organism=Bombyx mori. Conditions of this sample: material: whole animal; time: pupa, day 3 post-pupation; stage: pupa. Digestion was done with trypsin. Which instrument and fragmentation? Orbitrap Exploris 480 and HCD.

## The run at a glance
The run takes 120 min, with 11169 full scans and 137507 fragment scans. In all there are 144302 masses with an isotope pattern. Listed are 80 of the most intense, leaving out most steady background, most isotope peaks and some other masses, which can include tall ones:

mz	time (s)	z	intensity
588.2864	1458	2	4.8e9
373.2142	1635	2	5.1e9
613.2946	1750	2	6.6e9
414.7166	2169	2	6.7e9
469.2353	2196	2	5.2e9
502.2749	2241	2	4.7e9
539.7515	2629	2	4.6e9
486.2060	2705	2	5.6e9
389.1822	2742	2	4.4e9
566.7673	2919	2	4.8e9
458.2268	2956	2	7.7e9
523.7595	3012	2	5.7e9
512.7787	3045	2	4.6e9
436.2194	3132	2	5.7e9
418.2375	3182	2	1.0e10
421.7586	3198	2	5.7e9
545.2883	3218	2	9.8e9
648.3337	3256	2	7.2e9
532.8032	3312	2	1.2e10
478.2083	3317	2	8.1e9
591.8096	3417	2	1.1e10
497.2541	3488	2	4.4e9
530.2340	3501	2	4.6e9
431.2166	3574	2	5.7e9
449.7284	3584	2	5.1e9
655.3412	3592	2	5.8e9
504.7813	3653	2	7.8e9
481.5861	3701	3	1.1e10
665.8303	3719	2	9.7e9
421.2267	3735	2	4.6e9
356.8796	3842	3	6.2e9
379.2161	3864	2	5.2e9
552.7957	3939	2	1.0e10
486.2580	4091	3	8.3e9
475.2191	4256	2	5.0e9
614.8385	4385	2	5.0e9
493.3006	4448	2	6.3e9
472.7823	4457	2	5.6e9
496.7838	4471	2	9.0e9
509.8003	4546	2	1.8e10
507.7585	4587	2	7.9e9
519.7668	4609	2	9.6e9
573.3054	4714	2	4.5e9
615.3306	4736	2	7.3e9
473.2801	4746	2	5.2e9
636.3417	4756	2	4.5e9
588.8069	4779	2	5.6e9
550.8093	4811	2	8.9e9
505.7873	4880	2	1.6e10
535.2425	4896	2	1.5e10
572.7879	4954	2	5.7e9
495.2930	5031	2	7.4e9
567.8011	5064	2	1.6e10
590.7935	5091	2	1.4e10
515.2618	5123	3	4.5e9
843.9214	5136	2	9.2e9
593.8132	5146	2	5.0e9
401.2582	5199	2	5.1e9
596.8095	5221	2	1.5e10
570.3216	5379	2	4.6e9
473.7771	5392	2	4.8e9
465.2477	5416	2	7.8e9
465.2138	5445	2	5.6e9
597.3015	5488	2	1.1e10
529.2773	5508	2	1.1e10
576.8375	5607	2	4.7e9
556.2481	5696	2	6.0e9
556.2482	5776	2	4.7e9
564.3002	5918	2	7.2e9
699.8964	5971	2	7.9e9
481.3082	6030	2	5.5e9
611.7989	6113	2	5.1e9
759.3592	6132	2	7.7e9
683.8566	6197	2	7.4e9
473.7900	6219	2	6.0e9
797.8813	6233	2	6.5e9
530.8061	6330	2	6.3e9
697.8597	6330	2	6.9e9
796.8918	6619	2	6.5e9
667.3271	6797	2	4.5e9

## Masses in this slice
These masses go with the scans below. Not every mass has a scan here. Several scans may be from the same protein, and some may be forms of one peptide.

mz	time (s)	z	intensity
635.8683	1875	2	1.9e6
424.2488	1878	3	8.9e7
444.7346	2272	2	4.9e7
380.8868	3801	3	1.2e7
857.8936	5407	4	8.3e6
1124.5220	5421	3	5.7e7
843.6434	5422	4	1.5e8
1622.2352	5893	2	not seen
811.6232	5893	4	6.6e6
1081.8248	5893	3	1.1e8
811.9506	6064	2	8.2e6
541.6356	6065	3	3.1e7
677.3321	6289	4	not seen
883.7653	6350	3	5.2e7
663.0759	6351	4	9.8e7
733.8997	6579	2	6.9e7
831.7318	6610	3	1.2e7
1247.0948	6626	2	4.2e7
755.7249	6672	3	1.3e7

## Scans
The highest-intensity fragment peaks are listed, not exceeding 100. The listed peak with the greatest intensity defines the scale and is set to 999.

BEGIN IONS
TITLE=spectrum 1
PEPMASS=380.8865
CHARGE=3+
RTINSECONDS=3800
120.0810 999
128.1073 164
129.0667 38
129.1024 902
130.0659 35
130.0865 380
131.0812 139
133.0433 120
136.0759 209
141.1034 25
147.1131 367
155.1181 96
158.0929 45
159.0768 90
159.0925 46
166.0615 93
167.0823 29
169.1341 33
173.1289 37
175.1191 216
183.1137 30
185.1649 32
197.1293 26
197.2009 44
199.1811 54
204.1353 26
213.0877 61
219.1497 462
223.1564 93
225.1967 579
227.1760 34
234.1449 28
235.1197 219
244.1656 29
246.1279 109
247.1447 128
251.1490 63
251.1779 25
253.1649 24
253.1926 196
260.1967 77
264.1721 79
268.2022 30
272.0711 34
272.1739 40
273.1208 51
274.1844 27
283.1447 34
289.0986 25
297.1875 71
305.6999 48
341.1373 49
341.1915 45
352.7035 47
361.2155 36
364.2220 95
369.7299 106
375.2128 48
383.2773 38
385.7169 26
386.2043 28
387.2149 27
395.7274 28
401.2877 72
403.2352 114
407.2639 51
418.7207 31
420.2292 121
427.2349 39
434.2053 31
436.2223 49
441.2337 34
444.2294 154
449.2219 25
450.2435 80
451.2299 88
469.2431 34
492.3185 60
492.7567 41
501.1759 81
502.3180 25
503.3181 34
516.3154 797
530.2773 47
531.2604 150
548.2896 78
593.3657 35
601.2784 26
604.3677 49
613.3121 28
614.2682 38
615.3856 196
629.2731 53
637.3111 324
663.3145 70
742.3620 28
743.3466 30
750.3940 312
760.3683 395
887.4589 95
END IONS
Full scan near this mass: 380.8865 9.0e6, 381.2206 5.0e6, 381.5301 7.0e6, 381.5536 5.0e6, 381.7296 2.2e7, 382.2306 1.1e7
Best match: [Delta:H(2)C(2)]-IIKPDQC[Carbamidomethyl]IK, 85%
Source protein: Transferrin (692564, O97158)
Ion assignments:
129.1024  y1-H2O
130.0865  y1-NH3
133.0433  immonium C(cam)
147.1131  y1
225.1967  a2
253.1926  b2
260.1967  y2
297.1875  b5^2+
352.7035  b6-NH3^2+
361.2155  b6^2+
375.2128  prec-NH3^3+
420.2292  y3
436.2223  y7-NH3^2+
441.2337  b7^2+
469.2431  int(KPDQ)
492.7567  y8-NH3^2+
501.1759  int(PDQC[Carbamidomethyl])
530.2773  y4-H2O
531.2604  y4-NH3
548.2896  y4
593.3657  b5
663.3145  y5
742.3620  y6-H2O
743.3466  y6-NH3
760.3683  y6

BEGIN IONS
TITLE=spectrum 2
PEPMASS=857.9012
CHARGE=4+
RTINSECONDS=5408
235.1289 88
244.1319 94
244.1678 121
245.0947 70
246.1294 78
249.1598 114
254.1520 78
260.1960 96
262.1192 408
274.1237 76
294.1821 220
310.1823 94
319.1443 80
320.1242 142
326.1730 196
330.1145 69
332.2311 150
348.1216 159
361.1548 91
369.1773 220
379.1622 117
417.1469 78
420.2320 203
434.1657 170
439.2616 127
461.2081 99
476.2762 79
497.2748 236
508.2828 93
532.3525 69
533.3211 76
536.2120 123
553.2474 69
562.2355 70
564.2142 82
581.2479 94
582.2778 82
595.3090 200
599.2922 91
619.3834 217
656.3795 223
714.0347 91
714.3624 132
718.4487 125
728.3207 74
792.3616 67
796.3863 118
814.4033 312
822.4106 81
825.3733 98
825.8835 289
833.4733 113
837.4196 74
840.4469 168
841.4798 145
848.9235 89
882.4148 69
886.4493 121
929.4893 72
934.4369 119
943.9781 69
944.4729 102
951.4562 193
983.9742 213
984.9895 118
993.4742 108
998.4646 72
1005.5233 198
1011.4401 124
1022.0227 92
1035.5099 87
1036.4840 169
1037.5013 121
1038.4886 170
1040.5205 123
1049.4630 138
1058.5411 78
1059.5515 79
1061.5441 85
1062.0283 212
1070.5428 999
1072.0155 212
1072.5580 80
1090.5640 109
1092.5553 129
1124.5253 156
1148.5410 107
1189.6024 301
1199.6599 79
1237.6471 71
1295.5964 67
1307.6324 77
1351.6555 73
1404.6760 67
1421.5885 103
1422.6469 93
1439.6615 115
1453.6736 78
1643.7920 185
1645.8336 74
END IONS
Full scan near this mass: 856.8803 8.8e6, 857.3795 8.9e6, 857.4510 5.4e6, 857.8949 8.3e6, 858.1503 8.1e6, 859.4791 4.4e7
Best match: NFGDFFSGGSC[Carbamidomethyl]LPGVDKPENNPSGDDVSSLK[Carbamidomethyl]K, 70% or NFGDFFSGGSC[Carbamidomethyl]LPGVDKPENNPSGDDVSSLKK[Carbamidomethyl], 5%
The peaks do not settle the modification site.
Source protein: Transferrin (692564, O97158), if the peptide is right
Ion assignments under the best match:
245.0947  b2-NH3
254.1520  int(PGV)
262.1192  b2
319.1443  b3
320.1242  int(FGD)
332.2311  y2
361.1548  int(SC[Carbamidomethyl]L)
369.1773  int(PGVD)
417.1469  b4-NH3
434.1657  b4
497.2748  int(PGVDK)
532.3525  y4
553.2474  a5
564.2142  b5-NH3
581.2479  b5
595.3090  y11^2+
619.3834  y5
714.0347  y20^3+
718.4487  y6
728.3207  b6
822.4106  y15^2+
833.4733  y7
886.4493  y16^2+
943.9781  y17^2+
944.4729  y17^2+ 13C
984.9895  y18-NH3^2+
993.4742  y18^2+
1005.5233  y9
1022.0227  y19^2+
1037.5013  y29^3+
1061.5441  y20-H2O^2+
1062.0283  y20-NH3^2+
1070.5428  y20^2+
1092.5553  y10
1189.6024  y11
1307.6324  y25^2+
1643.7920  y15

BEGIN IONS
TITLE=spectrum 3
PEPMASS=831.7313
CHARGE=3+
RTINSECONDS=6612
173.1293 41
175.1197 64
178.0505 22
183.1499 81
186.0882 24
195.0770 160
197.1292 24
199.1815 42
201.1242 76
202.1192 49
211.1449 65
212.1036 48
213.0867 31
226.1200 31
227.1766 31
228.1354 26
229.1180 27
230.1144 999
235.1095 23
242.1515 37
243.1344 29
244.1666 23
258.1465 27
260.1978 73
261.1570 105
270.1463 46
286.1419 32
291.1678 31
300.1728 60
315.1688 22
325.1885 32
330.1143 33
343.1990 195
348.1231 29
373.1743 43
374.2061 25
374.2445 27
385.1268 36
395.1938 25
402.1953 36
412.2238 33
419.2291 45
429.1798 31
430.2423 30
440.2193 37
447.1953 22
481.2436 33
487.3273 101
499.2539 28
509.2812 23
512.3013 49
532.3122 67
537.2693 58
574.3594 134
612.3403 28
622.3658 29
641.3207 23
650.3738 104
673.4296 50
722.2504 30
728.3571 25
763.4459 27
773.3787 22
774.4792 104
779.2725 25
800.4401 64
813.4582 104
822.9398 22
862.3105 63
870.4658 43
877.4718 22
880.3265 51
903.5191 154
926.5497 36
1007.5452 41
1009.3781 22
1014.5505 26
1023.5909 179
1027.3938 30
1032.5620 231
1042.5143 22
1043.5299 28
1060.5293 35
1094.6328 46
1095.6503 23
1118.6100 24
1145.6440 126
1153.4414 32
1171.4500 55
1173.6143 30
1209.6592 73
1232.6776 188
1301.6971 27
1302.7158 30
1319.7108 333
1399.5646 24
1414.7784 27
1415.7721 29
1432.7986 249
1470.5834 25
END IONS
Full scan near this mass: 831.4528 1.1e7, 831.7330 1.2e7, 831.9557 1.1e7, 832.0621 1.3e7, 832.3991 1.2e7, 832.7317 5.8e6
Best match: SC[Carbamidomethyl]HSSYGTFSGLDAPLYYLINK, 99%
Source protein: Transferrin (692564, O97158)
Ion assignments:
244.1666  y4^2+
261.1570  y2
374.2445  y3
385.1268  b3
487.3273  y4
512.3013  y8^2+
722.2504  b6
779.2725  b7
813.4582  y6
862.3105  b8-H2O
877.4718  y16-H2O^2+
880.3265  b8
926.5497  y7
1009.3781  b9-H2O
1023.5909  y8
1027.3938  b9
1094.6328  y9
1153.4414  b11-H2O
1171.4500  b11
1209.6592  y10
1399.5646  b13
1470.5834  b14
Probably mixed in: TQLSSLEETVSNIIK (2+, m/z 831.46): b2 230.1144, y2 260.1978, b3 343.1990, y5 574.3594, y6 673.4296, y7 774.4792, y8 903.5191, y9 1032.5620, y10 1145.6440, y11 1232.6776, y12 1319.7108, y13 1432.7986

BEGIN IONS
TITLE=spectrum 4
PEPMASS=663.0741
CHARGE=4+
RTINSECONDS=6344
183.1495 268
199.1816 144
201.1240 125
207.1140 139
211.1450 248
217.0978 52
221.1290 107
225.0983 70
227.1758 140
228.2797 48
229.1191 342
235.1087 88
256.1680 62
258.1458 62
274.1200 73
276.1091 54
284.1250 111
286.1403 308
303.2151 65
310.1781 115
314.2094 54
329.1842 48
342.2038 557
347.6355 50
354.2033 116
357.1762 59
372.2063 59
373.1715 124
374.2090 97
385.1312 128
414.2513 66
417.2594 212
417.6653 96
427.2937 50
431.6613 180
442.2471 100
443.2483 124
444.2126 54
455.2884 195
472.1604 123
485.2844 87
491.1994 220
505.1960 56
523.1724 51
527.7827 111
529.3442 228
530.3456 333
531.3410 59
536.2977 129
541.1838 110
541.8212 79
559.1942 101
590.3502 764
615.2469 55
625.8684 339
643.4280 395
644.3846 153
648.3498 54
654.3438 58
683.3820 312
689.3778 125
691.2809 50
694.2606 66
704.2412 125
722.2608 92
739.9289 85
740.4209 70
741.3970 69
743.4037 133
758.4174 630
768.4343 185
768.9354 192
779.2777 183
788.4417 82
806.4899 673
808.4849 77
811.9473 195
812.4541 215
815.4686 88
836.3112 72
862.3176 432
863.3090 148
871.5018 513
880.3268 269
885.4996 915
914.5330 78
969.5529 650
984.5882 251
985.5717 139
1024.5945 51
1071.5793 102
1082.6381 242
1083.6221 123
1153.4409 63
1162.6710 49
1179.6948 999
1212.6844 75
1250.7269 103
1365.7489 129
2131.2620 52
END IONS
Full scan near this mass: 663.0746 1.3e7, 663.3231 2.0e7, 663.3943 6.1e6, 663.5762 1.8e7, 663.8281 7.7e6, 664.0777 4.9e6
Compared with scan 3, this peptide measures about 156.10 Da heavier. Shared peaks include scan 3's b3, b6, b7 and b8. Moved by the same mass: that scan's y2 to 417.2594 (y3 here), y3 to 530.3456 (y4 here), y4 to 643.4280 (y5 here), y6 to 969.5529 (y7 here), y7 to 1082.6381 (y8 here).
Best match: SC[Carbamidomethyl]HSSYGTFSGLDAPLYYLINKR, 99%
Source protein: Transferrin (692564, O97158)
Ion assignments:
183.1495  int(PL-CO)
199.1816  int(LI-CO)
201.1240  int(LD-CO)
207.1140  int(FS-CO)
211.1450  int(PL)
217.0978  int(FS-H2O)
225.0983  int(HS)
227.1758  int(LI)
229.1191  int(LD)
235.1087  int(FS)
258.1458  int(SGL)
284.1250  int(DAP)
286.1403  int(GLD)
303.2151  y2
357.1762  int(GLDA)
373.1715  int(SGLD)
374.2090  int(PLY)
385.1312  b3
417.2594  y3
431.6613  b8-H2O^2+
472.1604  b4
485.2844  y7^2+
505.1960  b9-H2O^2+
530.3456  y4
541.1838  b5-H2O
541.8212  y8^2+
559.1942  b5
590.3502  y9^2+
625.8684  y10^2+
643.4280  y5
683.3820  y11^2+
691.2809  b13-H2O^2+
694.2606  a6
704.2412  b6-H2O
722.2608  b6
739.9289  y12^2+
768.4343  y13^2+
768.9354  y13^2+ 13C
779.2777  b7
806.4899  y6
811.9473  y14^2+
812.4541  y14^2+ 13C
862.3176  b8-H2O
880.3268  b8
969.5529  y7
1082.6381  y8
1153.4409  b11-H2O
1162.6710  y9-NH3
1179.6948  y9
1250.7269  y10
1365.7489  y11

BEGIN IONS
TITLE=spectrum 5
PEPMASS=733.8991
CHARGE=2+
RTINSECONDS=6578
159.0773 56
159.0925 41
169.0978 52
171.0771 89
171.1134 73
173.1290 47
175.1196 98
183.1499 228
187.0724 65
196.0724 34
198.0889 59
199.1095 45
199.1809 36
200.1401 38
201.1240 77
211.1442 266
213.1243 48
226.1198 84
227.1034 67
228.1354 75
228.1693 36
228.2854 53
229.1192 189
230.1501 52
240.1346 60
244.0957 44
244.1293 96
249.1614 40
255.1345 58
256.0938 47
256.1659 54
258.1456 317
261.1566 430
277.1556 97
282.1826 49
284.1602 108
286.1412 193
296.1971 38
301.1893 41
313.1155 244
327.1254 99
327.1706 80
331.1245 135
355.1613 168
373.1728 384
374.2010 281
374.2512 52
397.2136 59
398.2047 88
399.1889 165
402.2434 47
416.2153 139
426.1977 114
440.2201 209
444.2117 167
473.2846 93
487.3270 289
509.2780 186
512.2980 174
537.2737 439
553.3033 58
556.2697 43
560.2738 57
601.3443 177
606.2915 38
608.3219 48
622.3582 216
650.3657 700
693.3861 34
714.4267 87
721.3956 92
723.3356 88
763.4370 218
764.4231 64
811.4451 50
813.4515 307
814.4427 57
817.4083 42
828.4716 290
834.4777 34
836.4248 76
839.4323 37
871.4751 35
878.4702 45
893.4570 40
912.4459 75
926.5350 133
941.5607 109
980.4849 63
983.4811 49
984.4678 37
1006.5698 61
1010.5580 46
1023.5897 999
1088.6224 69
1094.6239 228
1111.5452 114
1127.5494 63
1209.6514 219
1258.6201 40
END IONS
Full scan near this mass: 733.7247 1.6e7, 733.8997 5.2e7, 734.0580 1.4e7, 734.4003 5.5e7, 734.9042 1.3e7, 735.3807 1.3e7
Compared with scan 3, the neutral mass is about 1026.39 Da lighter. Recurring here: that scan's y2, y4, y6, y7, y8, y8^2+, y9 and y10. Shifted by that mass: scan 3's b13 to 373.1728 (b4 here).
Best match: SGLDAPLYYLINK, 99%
Source protein: Transferrin (692564, O97158)
Ion assignments:
230.1501  a3
240.1346  b3-H2O
244.1293  y2-NH3
258.1456  b3
261.1566  y2
282.1826  int(APL)
286.1412  int(GLD)
355.1613  b4-H2O
373.1728  b4
416.2153  a5
426.1977  b5-H2O
440.2201  int(LYY)
444.2117  b5
487.3270  y4
512.2980  y8^2+
537.2737  int(PLYY)
553.3033  int(LYYL)
763.4370  int(PLYYLI)
813.4515  y6
817.4083  b8
926.5350  y7
980.4849  b9
1006.5698  y8-NH3
1023.5897  y8
1094.6239  y9
1209.6514  y10

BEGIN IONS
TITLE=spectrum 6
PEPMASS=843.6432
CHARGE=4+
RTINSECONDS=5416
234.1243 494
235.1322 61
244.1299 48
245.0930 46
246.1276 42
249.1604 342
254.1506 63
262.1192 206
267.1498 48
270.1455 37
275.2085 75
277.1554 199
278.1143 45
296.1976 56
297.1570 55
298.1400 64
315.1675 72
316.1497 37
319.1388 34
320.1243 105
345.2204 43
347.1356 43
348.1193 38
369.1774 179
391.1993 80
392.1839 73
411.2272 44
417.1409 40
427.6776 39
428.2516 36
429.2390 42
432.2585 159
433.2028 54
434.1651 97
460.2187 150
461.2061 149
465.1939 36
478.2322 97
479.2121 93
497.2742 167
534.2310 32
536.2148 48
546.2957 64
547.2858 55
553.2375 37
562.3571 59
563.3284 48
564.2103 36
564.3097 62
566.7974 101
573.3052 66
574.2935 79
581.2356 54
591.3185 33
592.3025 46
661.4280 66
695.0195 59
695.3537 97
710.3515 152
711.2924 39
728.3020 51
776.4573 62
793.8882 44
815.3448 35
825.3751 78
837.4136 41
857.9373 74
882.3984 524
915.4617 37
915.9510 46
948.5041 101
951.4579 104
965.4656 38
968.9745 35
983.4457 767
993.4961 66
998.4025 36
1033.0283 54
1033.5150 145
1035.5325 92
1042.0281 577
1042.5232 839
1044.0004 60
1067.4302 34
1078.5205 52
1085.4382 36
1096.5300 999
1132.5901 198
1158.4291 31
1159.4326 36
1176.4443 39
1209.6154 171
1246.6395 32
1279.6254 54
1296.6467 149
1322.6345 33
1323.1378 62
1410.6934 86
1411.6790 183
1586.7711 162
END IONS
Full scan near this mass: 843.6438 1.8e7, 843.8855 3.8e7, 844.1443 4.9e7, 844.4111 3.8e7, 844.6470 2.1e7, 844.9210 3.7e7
Best match: NFGDFFSGGSC[Carbamidomethyl]LPGVDKPENNPSGDDVSSLKK, 99%
Source protein: Transferrin (692564, O97158)
Ion assignments:
234.1243  a2
245.0930  b2-NH3
254.1506  int(PGV)
262.1192  b2
275.2085  y2
319.1388  b3
320.1243  int(FGD)
369.1774  int(PGVD)
417.1409  b4-NH3
434.1651  b4
497.2742  int(PGVDK)
562.3571  y5
564.2103  b5-NH3
566.7974  y11^2+
581.2356  b5
661.4280  y6
695.0195  y20^3+
695.3537  y20^3+ 13C
728.3020  b6
776.4573  y7
793.8882  y15^2+
815.3448  b7
857.9373  y16^2+
915.4617  y17^2+
948.5041  y9
993.4961  y19^2+
998.4025  b10-H2O
1033.0283  y20-H2O^2+
1033.5150  y20-NH3^2+
1035.5325  y10
1042.0281  y20^2+
1042.5232  y20^2+ 13C
1132.5901  y11
1158.4291  b11-H2O
1159.4326  b11-H2O 13C
1176.4443  b11
1246.6395  y12
1322.6345  y26^2+
1323.1378  y26^2+ 13C
1586.7711  y15
Probably mixed in: LYNSILTGDYDSAVR (2+, m/z 843.92): b2 277.1554, b3 391.1993, y4 432.2585, b4 478.2322, y5 547.2858, b5 591.3185, y6 710.3515, y7 825.3751, y8 882.3984, y9 983.4457, y10 1096.5300, y11 1209.6154, y12 1296.6467, y13 1410.6934

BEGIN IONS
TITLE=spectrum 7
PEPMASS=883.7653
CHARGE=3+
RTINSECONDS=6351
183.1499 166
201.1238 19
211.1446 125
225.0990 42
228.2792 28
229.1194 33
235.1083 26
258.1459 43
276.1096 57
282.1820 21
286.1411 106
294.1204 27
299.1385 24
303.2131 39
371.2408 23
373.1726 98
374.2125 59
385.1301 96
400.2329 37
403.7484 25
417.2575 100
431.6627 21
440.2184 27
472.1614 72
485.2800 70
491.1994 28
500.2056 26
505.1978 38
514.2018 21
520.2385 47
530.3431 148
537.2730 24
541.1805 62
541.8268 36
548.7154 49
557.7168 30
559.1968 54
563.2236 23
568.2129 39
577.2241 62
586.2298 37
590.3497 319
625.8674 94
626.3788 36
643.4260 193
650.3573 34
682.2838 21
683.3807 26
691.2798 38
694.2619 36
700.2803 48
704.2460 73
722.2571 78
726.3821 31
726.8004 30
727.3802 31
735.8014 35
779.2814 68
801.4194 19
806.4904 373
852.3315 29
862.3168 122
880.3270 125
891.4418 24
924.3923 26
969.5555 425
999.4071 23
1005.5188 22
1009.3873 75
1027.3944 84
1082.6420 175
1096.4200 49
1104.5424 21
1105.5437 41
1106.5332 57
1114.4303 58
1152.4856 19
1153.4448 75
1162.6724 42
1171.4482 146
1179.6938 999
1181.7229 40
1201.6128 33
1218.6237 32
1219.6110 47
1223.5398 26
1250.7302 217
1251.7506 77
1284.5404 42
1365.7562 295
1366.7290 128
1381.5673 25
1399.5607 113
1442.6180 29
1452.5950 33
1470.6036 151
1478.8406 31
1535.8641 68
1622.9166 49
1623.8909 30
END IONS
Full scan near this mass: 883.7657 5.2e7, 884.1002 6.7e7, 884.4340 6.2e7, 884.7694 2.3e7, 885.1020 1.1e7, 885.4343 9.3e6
The same neutral mass as scan 4, in a different charge state and at about the same time. The peaks in common include that scan's y8, y8^2+, y9, y9^2+, y10, y10^2+, y11 and y11^2+.
Best match: SC[Carbamidomethyl]HSSYGTFSGLDAPLYYLINKR, 99%
Source protein: Transferrin (692564, O97158)
Ion assignments:
183.1499  int(PL-CO)
201.1238  int(LD-CO)
211.1446  int(PL)
225.0990  int(HS)
229.1194  int(LD)
235.1083  int(FS)
258.1459  int(SGL)
282.1820  int(APL)
286.1411  int(GLD)
303.2131  y2
373.1726  int(SGLD)
385.1301  b3
400.2329  y3-NH3
403.7484  y6^2+
417.2575  y3
431.6627  b8-H2O^2+
440.2184  int(LYY)
472.1614  b4
485.2800  y7^2+
505.1978  b9-H2O^2+
514.2018  b9^2+
530.3431  y4
537.2730  int(PLYY)
541.1805  b5-H2O
541.8268  y8^2+
548.7154  b10-H2O^2+
557.7168  b10^2+
559.1968  b5
577.2241  b11-H2O^2+
586.2298  b11^2+
590.3497  y9^2+
625.8674  y10^2+
643.4260  y5
650.3573  int(PLYYL)
683.3807  y11^2+
691.2798  b13-H2O^2+
694.2619  a6
700.2803  b13^2+
704.2460  b6-H2O
722.2571  b6
726.8004  b14-H2O^2+
735.8014  b14^2+
779.2814  b7
806.4904  y6
852.3315  a8
862.3168  b8-H2O
880.3270  b8
969.5555  y7
999.4071  a9
1009.3873  b9-H2O
1027.3944  b9
1082.6420  y8
1096.4200  b10-H2O
1114.4303  b10
1153.4448  b11-H2O
1162.6724  y9-NH3
1171.4482  b11
1179.6938  y9
1201.6128  y21^2+
1250.7302  y10
1284.5404  b12
1365.7562  y11
1399.5607  b13
1452.5950  b14-H2O
1470.6036  b14
1478.8406  y12
1535.8641  y13

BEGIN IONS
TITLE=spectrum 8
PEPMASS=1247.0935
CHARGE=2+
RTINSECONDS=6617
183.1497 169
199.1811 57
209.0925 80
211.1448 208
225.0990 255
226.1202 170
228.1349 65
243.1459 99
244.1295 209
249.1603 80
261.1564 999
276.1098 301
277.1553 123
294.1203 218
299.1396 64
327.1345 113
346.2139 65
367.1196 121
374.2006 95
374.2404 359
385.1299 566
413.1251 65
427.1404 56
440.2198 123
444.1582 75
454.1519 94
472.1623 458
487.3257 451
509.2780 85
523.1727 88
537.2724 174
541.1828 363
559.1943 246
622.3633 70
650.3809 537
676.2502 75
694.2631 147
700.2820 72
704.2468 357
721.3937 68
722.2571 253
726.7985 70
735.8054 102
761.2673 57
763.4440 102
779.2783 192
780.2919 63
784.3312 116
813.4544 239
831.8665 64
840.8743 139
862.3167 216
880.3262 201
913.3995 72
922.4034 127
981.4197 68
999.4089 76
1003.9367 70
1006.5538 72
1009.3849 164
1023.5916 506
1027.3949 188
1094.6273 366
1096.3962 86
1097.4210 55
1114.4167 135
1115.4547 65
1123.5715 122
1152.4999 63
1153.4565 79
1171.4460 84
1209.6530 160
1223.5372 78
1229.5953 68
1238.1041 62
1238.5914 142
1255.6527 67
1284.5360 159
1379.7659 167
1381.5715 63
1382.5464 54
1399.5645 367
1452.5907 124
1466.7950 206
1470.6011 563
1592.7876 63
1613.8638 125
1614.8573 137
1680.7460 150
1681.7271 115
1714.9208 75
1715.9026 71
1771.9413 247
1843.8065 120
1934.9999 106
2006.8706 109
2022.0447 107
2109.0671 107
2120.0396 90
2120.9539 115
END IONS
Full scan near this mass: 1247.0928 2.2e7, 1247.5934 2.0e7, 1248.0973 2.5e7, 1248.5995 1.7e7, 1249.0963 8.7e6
The same neutral mass as scan 3, at another charge and at about the same time. The peaks in common include scan 3's b14, y2, y3, y4, y6, y8, y9 and y10.
Best match: SC[Carbamidomethyl]HSSYGTFSGLDAPLYYLINK, 99%
Source protein: Transferrin (692564, O97158)
Ion assignments:
183.1497  int(PL-CO)
211.1448  int(PL)
225.0990  int(HS)
228.1349  int(IN)
243.1459  y2-H2O
244.1295  y2-NH3
249.1603  int(LY-CO)
261.1564  y2
277.1553  int(LY)
299.1396  int(YY-CO)
327.1345  int(YY)
367.1196  b3-H2O
374.2404  y3
385.1299  b3
440.2198  int(LYY)
454.1519  b4-H2O
472.1623  b4
487.3257  y4
537.2724  int(PLYY)
541.1828  b5-H2O
559.1943  b5
694.2631  a6
700.2820  b13^2+
704.2468  b6-H2O
722.2571  b6
726.7985  b14-H2O^2+
735.8054  b14^2+
761.2673  b7-H2O
763.4440  int(PLYYLI)
779.2783  b7
784.3312  b15^2+
813.4544  y6
831.8665  b16-H2O^2+
840.8743  b16^2+
862.3167  b8-H2O
880.3262  b8
913.3995  b17-H2O^2+
922.4034  b17^2+
999.4089  a9
1003.9367  b18^2+
1006.5538  y8-NH3
1009.3849  b9-H2O
1023.5916  y8
1027.3949  b9
1094.6273  y9
1114.4167  b10
1123.5715  y20^2+
1171.4460  b11
1209.6530  y10
1238.1041  prec-H2O^2+
1238.5914  prec-NH3^2+
1284.5360  b12
1379.7659  y12
1399.5645  b13
1452.5907  b14-H2O
1466.7950  y13
1470.6011  b14
1613.8638  y14
1614.8573  y14 13C
1680.7460  b16
1714.9208  y15
1771.9413  y16
1843.8065  b17
1934.9999  y17
2006.8706  b18
2022.0447  y18
2109.0671  y19

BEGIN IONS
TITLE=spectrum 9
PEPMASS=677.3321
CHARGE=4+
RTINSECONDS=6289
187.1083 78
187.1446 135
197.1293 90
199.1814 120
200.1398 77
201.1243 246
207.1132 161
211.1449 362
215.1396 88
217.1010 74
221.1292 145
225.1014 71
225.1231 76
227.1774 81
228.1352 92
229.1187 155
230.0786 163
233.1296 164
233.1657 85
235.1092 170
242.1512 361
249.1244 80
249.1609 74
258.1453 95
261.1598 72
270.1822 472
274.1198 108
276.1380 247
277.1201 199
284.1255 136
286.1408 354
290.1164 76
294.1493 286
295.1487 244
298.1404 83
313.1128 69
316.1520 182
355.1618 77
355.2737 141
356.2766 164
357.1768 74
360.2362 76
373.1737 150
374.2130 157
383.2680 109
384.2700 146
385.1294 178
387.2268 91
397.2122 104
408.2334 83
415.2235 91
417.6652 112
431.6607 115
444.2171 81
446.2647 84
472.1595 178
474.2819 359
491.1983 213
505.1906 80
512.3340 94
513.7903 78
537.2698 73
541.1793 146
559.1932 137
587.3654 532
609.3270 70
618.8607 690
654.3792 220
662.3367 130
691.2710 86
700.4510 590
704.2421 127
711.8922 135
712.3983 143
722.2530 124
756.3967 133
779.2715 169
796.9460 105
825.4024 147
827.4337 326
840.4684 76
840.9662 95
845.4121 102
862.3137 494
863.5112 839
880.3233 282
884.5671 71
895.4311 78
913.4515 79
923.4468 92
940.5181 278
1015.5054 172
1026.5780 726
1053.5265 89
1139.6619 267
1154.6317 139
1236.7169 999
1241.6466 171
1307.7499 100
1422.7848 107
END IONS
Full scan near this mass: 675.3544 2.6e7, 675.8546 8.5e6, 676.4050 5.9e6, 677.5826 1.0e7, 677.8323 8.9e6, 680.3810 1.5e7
Compared with scan 7, the neutral mass is about 57.03 Da heavier. Shared peaks include that scan's b3, b4, b5, b6, b7 and b8. Moved by the same mass: scan 7's y2 to 360.2362, y3 to 474.2819, y4 to 587.3654, y5 to 700.4510, y6 to 863.5112.
Best match: SC[Carbamidomethyl]HSSYGTFSGLDAPLYYLINK[Carbamidomethyl]R, 75%
Source protein: Transferrin (692564, O97158), if the peptide is right
Ion assignments:
199.1814  int(LI-CO)
200.1398  int(IN-CO)
201.1243  int(LD-CO)
207.1132  int(FS-CO)
211.1449  int(PL)
221.1292  int(TF-CO)
227.1774  int(LI)
228.1352  int(IN)
229.1187  int(LD)
235.1092  int(FS)
249.1244  int(TF)
258.1453  int(SGL)
284.1255  int(DAP)
286.1408  int(GLD)
357.1768  int(GLDA)
360.2362  y2
373.1737  int(SGLD)
385.1294  b3
397.2122  int(LDAP)
431.6607  b8-H2O^2+
472.1595  b4
474.2819  y3
505.1906  b9-H2O^2+
513.7903  y7^2+
537.2698  int(PLYY)
541.1793  b5-H2O
559.1932  b5
587.3654  y4
618.8607  y9^2+
654.3792  y10^2+
691.2710  b13-H2O^2+
700.4510  y5
704.2421  b6-H2O
711.8922  y11^2+
712.3983  y11^2+ 13C
722.2530  b6
779.2715  b7
796.9460  y13^2+
840.4684  y14^2+
840.9662  y14^2+ 13C
862.3137  b8-H2O
863.5112  y6
880.3233  b8
1026.5780  y7
1139.6619  y8
1236.7169  y9
1307.7499  y10
1422.7848  y11

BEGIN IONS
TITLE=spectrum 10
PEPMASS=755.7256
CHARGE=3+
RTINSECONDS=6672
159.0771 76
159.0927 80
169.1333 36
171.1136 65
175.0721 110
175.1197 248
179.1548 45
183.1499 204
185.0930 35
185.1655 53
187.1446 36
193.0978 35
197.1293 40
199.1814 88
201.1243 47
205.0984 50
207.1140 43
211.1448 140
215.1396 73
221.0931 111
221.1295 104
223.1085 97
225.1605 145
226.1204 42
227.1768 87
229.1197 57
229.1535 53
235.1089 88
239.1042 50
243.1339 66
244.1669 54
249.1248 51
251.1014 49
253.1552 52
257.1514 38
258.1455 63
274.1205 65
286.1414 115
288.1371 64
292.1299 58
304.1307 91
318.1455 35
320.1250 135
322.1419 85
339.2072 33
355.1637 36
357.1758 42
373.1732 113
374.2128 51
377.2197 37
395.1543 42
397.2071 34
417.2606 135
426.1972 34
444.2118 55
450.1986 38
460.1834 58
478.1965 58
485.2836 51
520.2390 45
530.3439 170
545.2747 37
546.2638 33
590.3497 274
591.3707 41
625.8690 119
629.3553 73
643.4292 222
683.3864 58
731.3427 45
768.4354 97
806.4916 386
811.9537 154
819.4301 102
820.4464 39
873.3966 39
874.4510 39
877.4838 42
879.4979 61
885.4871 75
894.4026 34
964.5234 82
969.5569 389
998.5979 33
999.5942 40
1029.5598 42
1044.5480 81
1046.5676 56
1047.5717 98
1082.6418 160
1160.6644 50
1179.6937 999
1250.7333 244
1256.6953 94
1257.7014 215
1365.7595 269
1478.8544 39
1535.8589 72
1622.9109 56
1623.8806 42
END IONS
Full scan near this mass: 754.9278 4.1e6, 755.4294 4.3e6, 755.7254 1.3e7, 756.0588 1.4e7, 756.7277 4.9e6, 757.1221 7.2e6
Against scan 4, the neutral mass is about 384.11 Da lighter. Shared peaks include scan 4's y9, y9^2+, y10, y10^2+, y11, y11^2+, y13^2+ and y14^2+.
Best match: SSYGTFSGLDAPLYYLINKR, 99%
Source protein: Transferrin (692564, O97158)
Ion assignments:
159.0771  int(GT)
171.1136  int(GL)
175.0721  b2
175.1197  y1
183.1499  int(PL-CO)
193.0978  int(YG-CO)
199.1814  int(LI-CO)
201.1243  int(LD-CO)
207.1140  int(FS-CO)
211.1448  int(PL)
221.0931  int(YG)
221.1295  int(TF-CO)
227.1768  int(LI)
229.1197  int(LD)
235.1089  int(FS)
249.1248  int(TF)
258.1455  int(SGL)
274.1205  int(FSG-H2O)
286.1414  int(GLD)
292.1299  int(FSG)
304.1307  int(YGT-H2O)
320.1250  b3-H2O
322.1419  int(YGT)
357.1758  int(GLDA)
373.1732  int(SGLD)
395.1543  b4
397.2071  int(LDAP)
417.2606  y3
478.1965  b5-H2O
485.2836  y7^2+
530.3439  y4
590.3497  y9^2+
625.8690  y10^2+
643.4292  y5
683.3864  y11^2+
768.4354  y13^2+
806.4916  y6
811.9537  y14^2+
885.4871  y15^2+
964.5234  y17^2+
969.5569  y7
1082.6418  y8
1179.6937  y9
1250.7333  y10
1365.7595  y11
1478.8544  y12
1535.8589  y13
1622.9109  y14

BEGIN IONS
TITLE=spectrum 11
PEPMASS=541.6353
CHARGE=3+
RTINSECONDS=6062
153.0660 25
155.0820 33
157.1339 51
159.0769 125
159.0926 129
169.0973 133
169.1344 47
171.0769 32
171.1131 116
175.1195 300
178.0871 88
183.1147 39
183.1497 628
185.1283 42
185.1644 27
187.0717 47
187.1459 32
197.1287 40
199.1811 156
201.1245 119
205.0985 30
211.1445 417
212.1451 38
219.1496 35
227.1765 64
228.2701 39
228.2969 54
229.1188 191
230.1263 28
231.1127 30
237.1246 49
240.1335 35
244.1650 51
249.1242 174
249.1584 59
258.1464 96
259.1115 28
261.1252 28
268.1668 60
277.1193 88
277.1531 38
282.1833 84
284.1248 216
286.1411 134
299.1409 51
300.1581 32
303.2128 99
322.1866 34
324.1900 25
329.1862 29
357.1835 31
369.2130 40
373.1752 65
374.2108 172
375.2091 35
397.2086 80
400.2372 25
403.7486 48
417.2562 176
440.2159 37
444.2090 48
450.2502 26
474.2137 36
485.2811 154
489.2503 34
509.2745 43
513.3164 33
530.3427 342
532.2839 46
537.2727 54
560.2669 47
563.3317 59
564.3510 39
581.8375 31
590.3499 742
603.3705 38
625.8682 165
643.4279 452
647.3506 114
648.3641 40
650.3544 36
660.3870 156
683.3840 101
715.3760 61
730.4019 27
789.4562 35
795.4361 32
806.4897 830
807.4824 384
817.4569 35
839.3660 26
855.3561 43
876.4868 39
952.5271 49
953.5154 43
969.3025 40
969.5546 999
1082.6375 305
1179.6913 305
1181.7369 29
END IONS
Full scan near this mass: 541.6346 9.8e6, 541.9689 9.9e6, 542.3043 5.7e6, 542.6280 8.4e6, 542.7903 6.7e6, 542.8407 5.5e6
Relative to scan 5, the neutral mass is about 156.10 Da heavier. Recurring here: that scan's b3, b4 and b5. Moved by the same mass: that scan's y2 to 417.2562 (y3 here), y4 to 643.4279 (y5 here), y6 to 969.5546 (y7 here), y7 to 1082.6375 (y8 here), y8 to 1179.6913 (y9 here).
Best match: SGLDAPLYYLINKR, 99%
Source protein: Transferrin (692564, O97158)
Ion assignments:
159.0769  int(DA-CO)
169.0973  int(AP)
171.1131  int(GL)
175.1195  y1
183.1497  int(PL-CO)
187.0717  int(DA)
199.1811  int(LI-CO)
201.1245  int(LD-CO)
211.1445  int(PL)
227.1765  int(LI)
229.1188  int(LD)
240.1335  b3-H2O
249.1584  int(LY-CO)
258.1464  b3
277.1531  int(LY)
282.1833  int(APL)
284.1248  int(DAP)
286.1411  int(GLD)
300.1581  int(LDA)
303.2128  y2
373.1752  b4
374.2108  int(PLY)
397.2086  int(LDAP)
403.7486  y6^2+
417.2562  y3
440.2159  int(LYY)
444.2090  b5
485.2811  y7^2+
513.3164  y4-NH3
530.3427  y4
537.2727  int(PLYY)
581.8375  y9-NH3^2+
590.3499  y9^2+
625.8682  y10^2+
643.4279  y5
650.3544  int(PLYYL)
683.3840  y11^2+
806.4897  y6
952.5271  y7-NH3
969.5546  y7
1082.6375  y8
1179.6913  y9

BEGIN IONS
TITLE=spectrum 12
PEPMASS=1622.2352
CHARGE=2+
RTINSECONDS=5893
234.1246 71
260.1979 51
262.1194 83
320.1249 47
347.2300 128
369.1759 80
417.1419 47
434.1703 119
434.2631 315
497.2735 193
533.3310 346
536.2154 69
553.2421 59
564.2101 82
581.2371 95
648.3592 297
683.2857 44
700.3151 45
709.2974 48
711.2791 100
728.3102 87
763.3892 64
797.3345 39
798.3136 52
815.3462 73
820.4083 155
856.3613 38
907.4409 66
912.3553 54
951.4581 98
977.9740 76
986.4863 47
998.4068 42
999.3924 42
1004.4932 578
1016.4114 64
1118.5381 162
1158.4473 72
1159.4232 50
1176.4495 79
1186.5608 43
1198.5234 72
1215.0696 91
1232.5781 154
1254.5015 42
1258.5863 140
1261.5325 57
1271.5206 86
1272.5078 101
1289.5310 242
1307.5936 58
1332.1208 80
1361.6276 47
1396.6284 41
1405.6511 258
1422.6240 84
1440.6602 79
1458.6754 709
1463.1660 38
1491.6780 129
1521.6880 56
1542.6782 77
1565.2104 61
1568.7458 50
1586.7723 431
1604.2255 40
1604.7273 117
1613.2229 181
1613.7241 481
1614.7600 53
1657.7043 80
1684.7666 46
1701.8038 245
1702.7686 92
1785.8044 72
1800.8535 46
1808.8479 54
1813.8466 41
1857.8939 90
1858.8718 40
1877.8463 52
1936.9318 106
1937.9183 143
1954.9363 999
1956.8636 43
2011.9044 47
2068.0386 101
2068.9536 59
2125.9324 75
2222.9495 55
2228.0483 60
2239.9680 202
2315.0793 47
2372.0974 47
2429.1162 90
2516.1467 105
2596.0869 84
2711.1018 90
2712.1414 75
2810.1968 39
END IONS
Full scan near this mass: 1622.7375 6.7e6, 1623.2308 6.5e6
Relative to scan 6, the neutral mass is about 128.09 Da lighter. Recurring here: scan 6's b2, b4, b5, b6, b7 and b11. Moved by the same mass: scan 6's y5 to 434.2631 (y4 here), y6 to 533.3310 (y5 here), y7 to 648.3592 (y6 here), y9 to 820.4083 (y8 here), y10 to 907.4409 (y9 here).
Best match: NFGDFFSGGSC[Carbamidomethyl]LPGVDKPENNPSGDDVSSLK, 99%
Source protein: Transferrin (692564, O97158)
Ion assignments:
234.1246  a2
260.1979  y2
262.1194  b2
320.1249  int(FGD)
347.2300  y3
369.1759  int(PGVD)
417.1419  b4-NH3
434.1703  b4
434.2631  y4
497.2735  int(PGVDK)
533.3310  y5
553.2421  a5
564.2101  b5-NH3
581.2371  b5
648.3592  y6
700.3151  a6
711.2791  b6-NH3
728.3102  b6
763.3892  y7
797.3345  b7-H2O
798.3136  b7-NH3
815.3462  b7
820.4083  y8
907.4409  y9
912.3553  b9-NH3
977.9740  y19^2+
986.4863  y10-H2O
998.4068  b10-H2O
999.3924  b10-NH3
1004.4932  y10
1016.4114  b10
1118.5381  y11
1158.4473  b11-H2O
1159.4232  b11-NH3
1176.4495  b11
1186.5608  y23^2+
1215.0696  y24^2+
1232.5781  y12
1258.5863  y25^2+
1261.5325  a12
1271.5206  b12-H2O
1272.5078  b12-NH3
1289.5310  b12
1332.1208  y26^2+
1361.6276  y13
1396.6284  y27-H2O^2+
1405.6511  y27^2+
1440.6602  y14-H2O
1458.6754  y14
1463.1660  y28^2+
1491.6780  y29^2+
1542.6782  b15
1565.2104  y30^2+
1568.7458  y15-H2O
1586.7723  y15
1613.2229  prec-H2O^2+
1613.7241  prec-NH3^2+
1657.7043  b16
1684.7666  y16-NH3
1701.8038  y16
1785.8044  b17
1800.8535  y17
1857.8939  y18
1936.9318  y19-H2O
1937.9183  y19-NH3
1954.9363  y19
2011.9044  b19
2068.0386  y20
2125.9324  b20
2222.9495  b21-NH3
2228.0483  y21
2239.9680  b21
2315.0793  y22
2372.0974  y23
2429.1162  y24
2516.1467  y25
2596.0869  b25
2711.1018  b26
2810.1968  b27

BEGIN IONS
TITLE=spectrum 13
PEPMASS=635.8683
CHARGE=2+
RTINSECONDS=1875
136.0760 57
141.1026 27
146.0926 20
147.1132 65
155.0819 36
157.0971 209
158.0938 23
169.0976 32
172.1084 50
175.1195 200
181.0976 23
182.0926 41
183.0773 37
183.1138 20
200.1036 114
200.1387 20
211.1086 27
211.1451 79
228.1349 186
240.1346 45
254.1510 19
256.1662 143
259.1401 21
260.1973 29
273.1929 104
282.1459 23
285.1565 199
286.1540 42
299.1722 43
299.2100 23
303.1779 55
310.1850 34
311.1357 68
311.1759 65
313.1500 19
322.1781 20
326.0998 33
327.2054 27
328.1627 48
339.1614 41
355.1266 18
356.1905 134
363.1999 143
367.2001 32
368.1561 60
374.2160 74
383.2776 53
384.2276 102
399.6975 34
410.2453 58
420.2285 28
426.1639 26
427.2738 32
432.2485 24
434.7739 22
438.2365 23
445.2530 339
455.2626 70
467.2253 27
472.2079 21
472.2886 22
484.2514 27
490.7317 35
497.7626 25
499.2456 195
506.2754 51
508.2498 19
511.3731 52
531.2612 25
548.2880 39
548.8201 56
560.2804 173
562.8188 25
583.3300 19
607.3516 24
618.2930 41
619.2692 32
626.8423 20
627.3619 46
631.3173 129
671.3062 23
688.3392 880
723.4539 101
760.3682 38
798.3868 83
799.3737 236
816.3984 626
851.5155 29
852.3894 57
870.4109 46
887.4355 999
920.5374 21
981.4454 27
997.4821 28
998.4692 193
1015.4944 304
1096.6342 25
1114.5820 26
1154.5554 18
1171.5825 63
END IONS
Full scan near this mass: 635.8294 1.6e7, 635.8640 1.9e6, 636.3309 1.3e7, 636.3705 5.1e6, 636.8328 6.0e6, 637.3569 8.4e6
Compared with scan 1, this peptide measures about 130.08 Da heavier. Shared peaks include scan 1's y1, y2, y3, y4 and y6. Shifted by that mass, divided by the ion's charge: that scan's b2 to 383.2776 (b3 here), b5 to 723.4539 (b6 here), b7^2+ to 506.2754 (b8^2+ here).
Best match: RIIKPDQC[Carbamidomethyl]IK, 90%
Source protein: Transferrin (692564, O97158)
Ion assignments:
147.1132  y1
260.1973  y2
383.2776  b3
420.2285  y3
497.7626  b8-NH3^2+
506.2754  b8^2+
511.3731  b4
531.2612  y4-NH3
548.2880  y4
548.8201  y9-H2O^2+
562.8188  b9^2+
627.3619  prec-NH3^2+
723.4539  b6
760.3682  y6
851.5155  b7
Probably mixed in: VGVQAQGADAAQR (2+, m/z 635.83): b2 157.0971, y1 175.1195, b3 256.1662, y2 303.1779, y3 374.2160, b4 384.2276, y4 445.2530, b5 455.2626, y5 560.2804, y6 631.3173, y7 688.3392, y8 816.3984, y9 887.4355, y10 1015.4944, y12 1171.5825

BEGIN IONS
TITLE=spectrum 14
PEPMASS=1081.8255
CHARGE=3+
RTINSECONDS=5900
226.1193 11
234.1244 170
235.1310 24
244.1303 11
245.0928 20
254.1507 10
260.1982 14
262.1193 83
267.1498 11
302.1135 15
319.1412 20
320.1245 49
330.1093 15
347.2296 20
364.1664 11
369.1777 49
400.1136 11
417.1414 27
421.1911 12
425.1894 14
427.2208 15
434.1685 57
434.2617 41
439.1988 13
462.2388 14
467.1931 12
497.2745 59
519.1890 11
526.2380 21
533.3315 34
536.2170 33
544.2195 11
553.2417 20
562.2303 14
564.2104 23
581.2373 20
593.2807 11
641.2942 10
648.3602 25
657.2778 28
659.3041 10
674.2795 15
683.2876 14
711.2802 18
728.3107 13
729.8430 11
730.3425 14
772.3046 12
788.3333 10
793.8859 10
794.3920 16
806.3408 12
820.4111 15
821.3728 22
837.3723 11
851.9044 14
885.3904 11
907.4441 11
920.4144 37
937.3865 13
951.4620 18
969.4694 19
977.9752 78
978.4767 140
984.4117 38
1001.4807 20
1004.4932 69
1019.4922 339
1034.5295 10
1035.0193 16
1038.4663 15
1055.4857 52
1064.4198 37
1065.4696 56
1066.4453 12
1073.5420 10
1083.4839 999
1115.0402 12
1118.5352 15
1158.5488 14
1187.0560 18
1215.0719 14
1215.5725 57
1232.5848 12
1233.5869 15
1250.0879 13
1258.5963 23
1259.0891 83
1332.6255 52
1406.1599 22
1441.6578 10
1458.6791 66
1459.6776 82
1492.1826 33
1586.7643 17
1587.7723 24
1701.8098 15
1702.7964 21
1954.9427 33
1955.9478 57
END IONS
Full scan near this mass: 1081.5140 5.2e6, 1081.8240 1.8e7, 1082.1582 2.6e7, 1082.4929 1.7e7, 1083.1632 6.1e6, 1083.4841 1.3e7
Same neutral mass as scan 12, at another charge and at about the same time. The peaks in common include scan 12's y12, y14, y15, y16, y19, y19^2+, y24^2+ and y25^2+.
Best match: NFGDFFSGGSC[Carbamidomethyl]LPGVDKPENNPSGDDVSSLK, 99%
Source protein: Transferrin (692564, O97158)
Ion assignments:
234.1244  a2
245.0928  b2-NH3
254.1507  int(PGV)
260.1982  y2
262.1193  b2
302.1135  b3-NH3
319.1412  b3
320.1245  int(FGD)
347.2296  y3
369.1777  int(PGVD)
417.1414  b4-NH3
434.1685  b4
434.2617  y4
439.1988  int(FFSG)
467.1931  int(FGDF)
497.2745  int(PGVDK)
533.3315  y5
553.2417  a5
564.2104  b5-NH3
581.2373  b5
648.3602  y6
711.2802  b6-NH3
728.3107  b6
729.8430  y14^2+
730.3425  y14^2+ 13C
793.8859  y15^2+
794.3920  y15^2+ 13C
820.4111  y8
907.4441  y9
969.4694  y19-NH3^2+
977.9752  y19^2+
978.4767  y19^2+ 13C
1004.4932  y10
1034.5295  y20^2+
1118.5352  y11
1215.0719  y24^2+
1232.5848  y12
1233.5869  y12 13C
1250.0879  y25-NH3^2+
1258.5963  y25^2+
1441.6578  y14-NH3
1458.6791  y14
1459.6776  y14 13C
1586.7643  y15
1587.7723  y15 13C
1701.8098  y16
1954.9427  y19
1955.9478  y19 13C

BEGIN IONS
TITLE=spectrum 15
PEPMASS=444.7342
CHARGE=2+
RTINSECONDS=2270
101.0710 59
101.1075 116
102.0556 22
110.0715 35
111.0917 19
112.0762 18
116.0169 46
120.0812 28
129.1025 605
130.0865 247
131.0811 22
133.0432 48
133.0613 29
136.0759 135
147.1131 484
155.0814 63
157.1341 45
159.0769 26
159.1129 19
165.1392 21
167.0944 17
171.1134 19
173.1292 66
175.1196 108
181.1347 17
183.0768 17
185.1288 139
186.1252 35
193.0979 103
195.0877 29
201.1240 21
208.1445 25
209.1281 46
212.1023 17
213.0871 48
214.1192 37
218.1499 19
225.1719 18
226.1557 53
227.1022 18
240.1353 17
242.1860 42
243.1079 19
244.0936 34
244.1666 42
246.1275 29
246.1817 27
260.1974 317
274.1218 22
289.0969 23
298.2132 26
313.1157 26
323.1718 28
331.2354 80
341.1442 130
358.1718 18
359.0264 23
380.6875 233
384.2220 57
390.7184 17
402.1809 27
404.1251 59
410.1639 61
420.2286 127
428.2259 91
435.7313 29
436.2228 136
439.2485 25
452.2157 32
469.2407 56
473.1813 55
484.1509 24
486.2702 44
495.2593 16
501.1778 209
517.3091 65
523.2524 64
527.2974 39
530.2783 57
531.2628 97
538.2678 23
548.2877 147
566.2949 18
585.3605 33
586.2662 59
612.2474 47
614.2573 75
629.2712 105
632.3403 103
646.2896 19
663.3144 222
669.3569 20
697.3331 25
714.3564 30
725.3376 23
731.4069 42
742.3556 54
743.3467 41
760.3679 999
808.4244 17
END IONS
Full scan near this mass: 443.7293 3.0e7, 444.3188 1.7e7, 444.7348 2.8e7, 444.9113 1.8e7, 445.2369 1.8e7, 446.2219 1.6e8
Compared with scan 13, this peptide measures about 382.27 Da lighter. The peaks in common include that scan's y1, y2, y3, y4 and y6. Shifted by that mass: that scan's b7 to 469.2407 (b4 here).
Best match: KPDQC[Carbamidomethyl]IK, 99%
Source protein: Transferrin (692564, O97158)
Ion assignments:
101.0710  immonium Q
101.1075  a1
129.1025  y1-H2O
130.0865  y1-NH3
133.0432  immonium C(cam)
147.1131  y1
208.1445  b2-H2O
209.1281  b2-NH3
213.0871  int(PD)
226.1557  b2
242.1860  y2-H2O
244.0936  int(DQ)
246.1275  int(C[Carbamidomethyl]I-CO)
260.1974  y2
274.1218  int(C[Carbamidomethyl]I)
289.0969  int(QC[Carbamidomethyl])
323.1718  b3-H2O
341.1442  int(PDQ)
380.6875  y6^2+
402.1809  int(QC[Carbamidomethyl]I)
404.1251  int(DQC[Carbamidomethyl])
420.2286  y3
435.7313  prec-H2O^2+
436.2228  prec-NH3^2+
452.2157  b4-NH3
469.2407  b4
501.1778  int(PDQC[Carbamidomethyl])
530.2783  y4-H2O
531.2628  y4-NH3
548.2877  y4
612.2474  b5-NH3
614.2573  int(PDQC[Carbamidomethyl]I)
629.2712  b5
646.2896  y5-NH3
663.3144  y5
742.3556  b6
743.3467  y6-NH3
760.3679  y6

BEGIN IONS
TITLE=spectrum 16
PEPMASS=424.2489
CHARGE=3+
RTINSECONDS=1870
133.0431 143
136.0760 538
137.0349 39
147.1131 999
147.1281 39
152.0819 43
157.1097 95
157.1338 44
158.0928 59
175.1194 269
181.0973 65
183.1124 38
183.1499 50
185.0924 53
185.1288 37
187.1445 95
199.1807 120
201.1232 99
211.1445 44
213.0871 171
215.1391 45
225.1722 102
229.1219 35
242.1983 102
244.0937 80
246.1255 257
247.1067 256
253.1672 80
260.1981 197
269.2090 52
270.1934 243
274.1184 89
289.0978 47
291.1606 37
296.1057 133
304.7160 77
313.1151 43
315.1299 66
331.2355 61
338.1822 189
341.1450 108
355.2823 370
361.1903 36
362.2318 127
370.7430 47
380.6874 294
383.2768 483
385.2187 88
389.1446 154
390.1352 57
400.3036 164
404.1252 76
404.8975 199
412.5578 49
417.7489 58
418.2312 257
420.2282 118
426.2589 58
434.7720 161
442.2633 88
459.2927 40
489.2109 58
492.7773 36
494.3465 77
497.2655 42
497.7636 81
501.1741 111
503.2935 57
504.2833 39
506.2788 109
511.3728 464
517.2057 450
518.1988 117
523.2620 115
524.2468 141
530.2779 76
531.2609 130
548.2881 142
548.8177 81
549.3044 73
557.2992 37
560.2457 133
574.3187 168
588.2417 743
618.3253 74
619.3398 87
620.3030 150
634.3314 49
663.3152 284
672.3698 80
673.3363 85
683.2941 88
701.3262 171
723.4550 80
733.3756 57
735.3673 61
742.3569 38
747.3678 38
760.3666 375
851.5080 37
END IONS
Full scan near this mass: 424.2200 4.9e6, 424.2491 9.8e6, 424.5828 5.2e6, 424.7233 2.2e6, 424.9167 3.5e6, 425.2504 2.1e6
The same neutral mass as scan 13, in a different charge state and at about the same time. The peaks in common include that scan's b6, b7, b8^2+, y1, y2, y3, y4 and y6.
Best match: RIIKPDQC[Carbamidomethyl]IK, 99%
Source protein: Transferrin (692564, O97158)
Ion assignments:
133.0431  immonium C(cam)
147.1131  y1
242.1983  a2
253.1672  b2-NH3
260.1981  y2
270.1934  b2
304.7160  b5^2+
341.1450  int(PDQ)
355.2823  a3
362.2318  b6^2+
380.6874  y6^2+
383.2768  b3
404.1252  int(DQC[Carbamidomethyl])
417.7489  b7-NH3^2+
420.2282  y3
426.2589  b7^2+
494.3465  b4-NH3
497.2655  b8-H2O^2+
497.7636  b8-NH3^2+
501.1741  int(PDQC[Carbamidomethyl])
506.2788  b8^2+
511.3728  b4
517.2057  int(DQC[Carbamidomethyl]I)
530.2779  y4-H2O
531.2609  y4-NH3
548.2881  y4
548.8177  y9-H2O^2+
549.3044  y9-NH3^2+
663.3152  y5
723.4550  b6
742.3569  y6-H2O
760.3666  y6
851.5080  b7

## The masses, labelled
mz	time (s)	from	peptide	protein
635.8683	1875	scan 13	RIIKPDQC[Carbamidomethyl]IK	Transferrin (O97158)
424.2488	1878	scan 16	RIIKPDQC[Carbamidomethyl]IK	Transferrin (O97158)
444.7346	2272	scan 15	KPDQC[Carbamidomethyl]IK	Transferrin (O97158)
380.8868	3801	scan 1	[Delta:H(2)C(2)]-IIKPDQC[Carbamidomethyl]IK	Transferrin (O97158)
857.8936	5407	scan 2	NFGDFFSGGSC[Carbamidomethyl]LPGVDKPENNPSGDDVSSLK[Carbamidomethyl]K (uncertain)	Transferrin (O97158), if the peptide is right
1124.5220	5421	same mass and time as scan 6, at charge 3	NFGDFFSGGSC[Carbamidomethyl]LPGVDKPENNPSGDDVSSLKK	Transferrin (O97158)
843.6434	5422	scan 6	NFGDFFSGGSC[Carbamidomethyl]LPGVDKPENNPSGDDVSSLKK	Transferrin (O97158)
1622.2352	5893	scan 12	NFGDFFSGGSC[Carbamidomethyl]LPGVDKPENNPSGDDVSSLK	Transferrin (O97158)
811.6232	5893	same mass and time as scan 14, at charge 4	NFGDFFSGGSC[Carbamidomethyl]LPGVDKPENNPSGDDVSSLK	Transferrin (O97158)
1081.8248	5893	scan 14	NFGDFFSGGSC[Carbamidomethyl]LPGVDKPENNPSGDDVSSLK	Transferrin (O97158)
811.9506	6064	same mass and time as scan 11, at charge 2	SGLDAPLYYLINKR	Transferrin (O97158)
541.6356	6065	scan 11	SGLDAPLYYLINKR	Transferrin (O97158)
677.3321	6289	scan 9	SC[Carbamidomethyl]HSSYGTFSGLDAPLYYLINK[Carbamidomethyl]R (uncertain)	Transferrin (O97158), if the peptide is right
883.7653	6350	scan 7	SC[Carbamidomethyl]HSSYGTFSGLDAPLYYLINKR	Transferrin (O97158)
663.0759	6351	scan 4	SC[Carbamidomethyl]HSSYGTFSGLDAPLYYLINKR	Transferrin (O97158)
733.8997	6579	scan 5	SGLDAPLYYLINK	Transferrin (O97158)
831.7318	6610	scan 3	SC[Carbamidomethyl]HSSYGTFSGLDAPLYYLINK	Transferrin (O97158)
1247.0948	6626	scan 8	SC[Carbamidomethyl]HSSYGTFSGLDAPLYYLINK	Transferrin (O97158)
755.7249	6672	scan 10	SSYGTFSGLDAPLYYLINKR	Transferrin (O97158)

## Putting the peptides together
- Scans 1, 3, 4, 5, 6, 7, 8, 10, 11, 12, 13, 14, 15 and 16: 10 peptides of Transferrin (692564, O97158). These scans cover residues 477-540 of its 681 residues. Scans 2 and 9 may belong here too.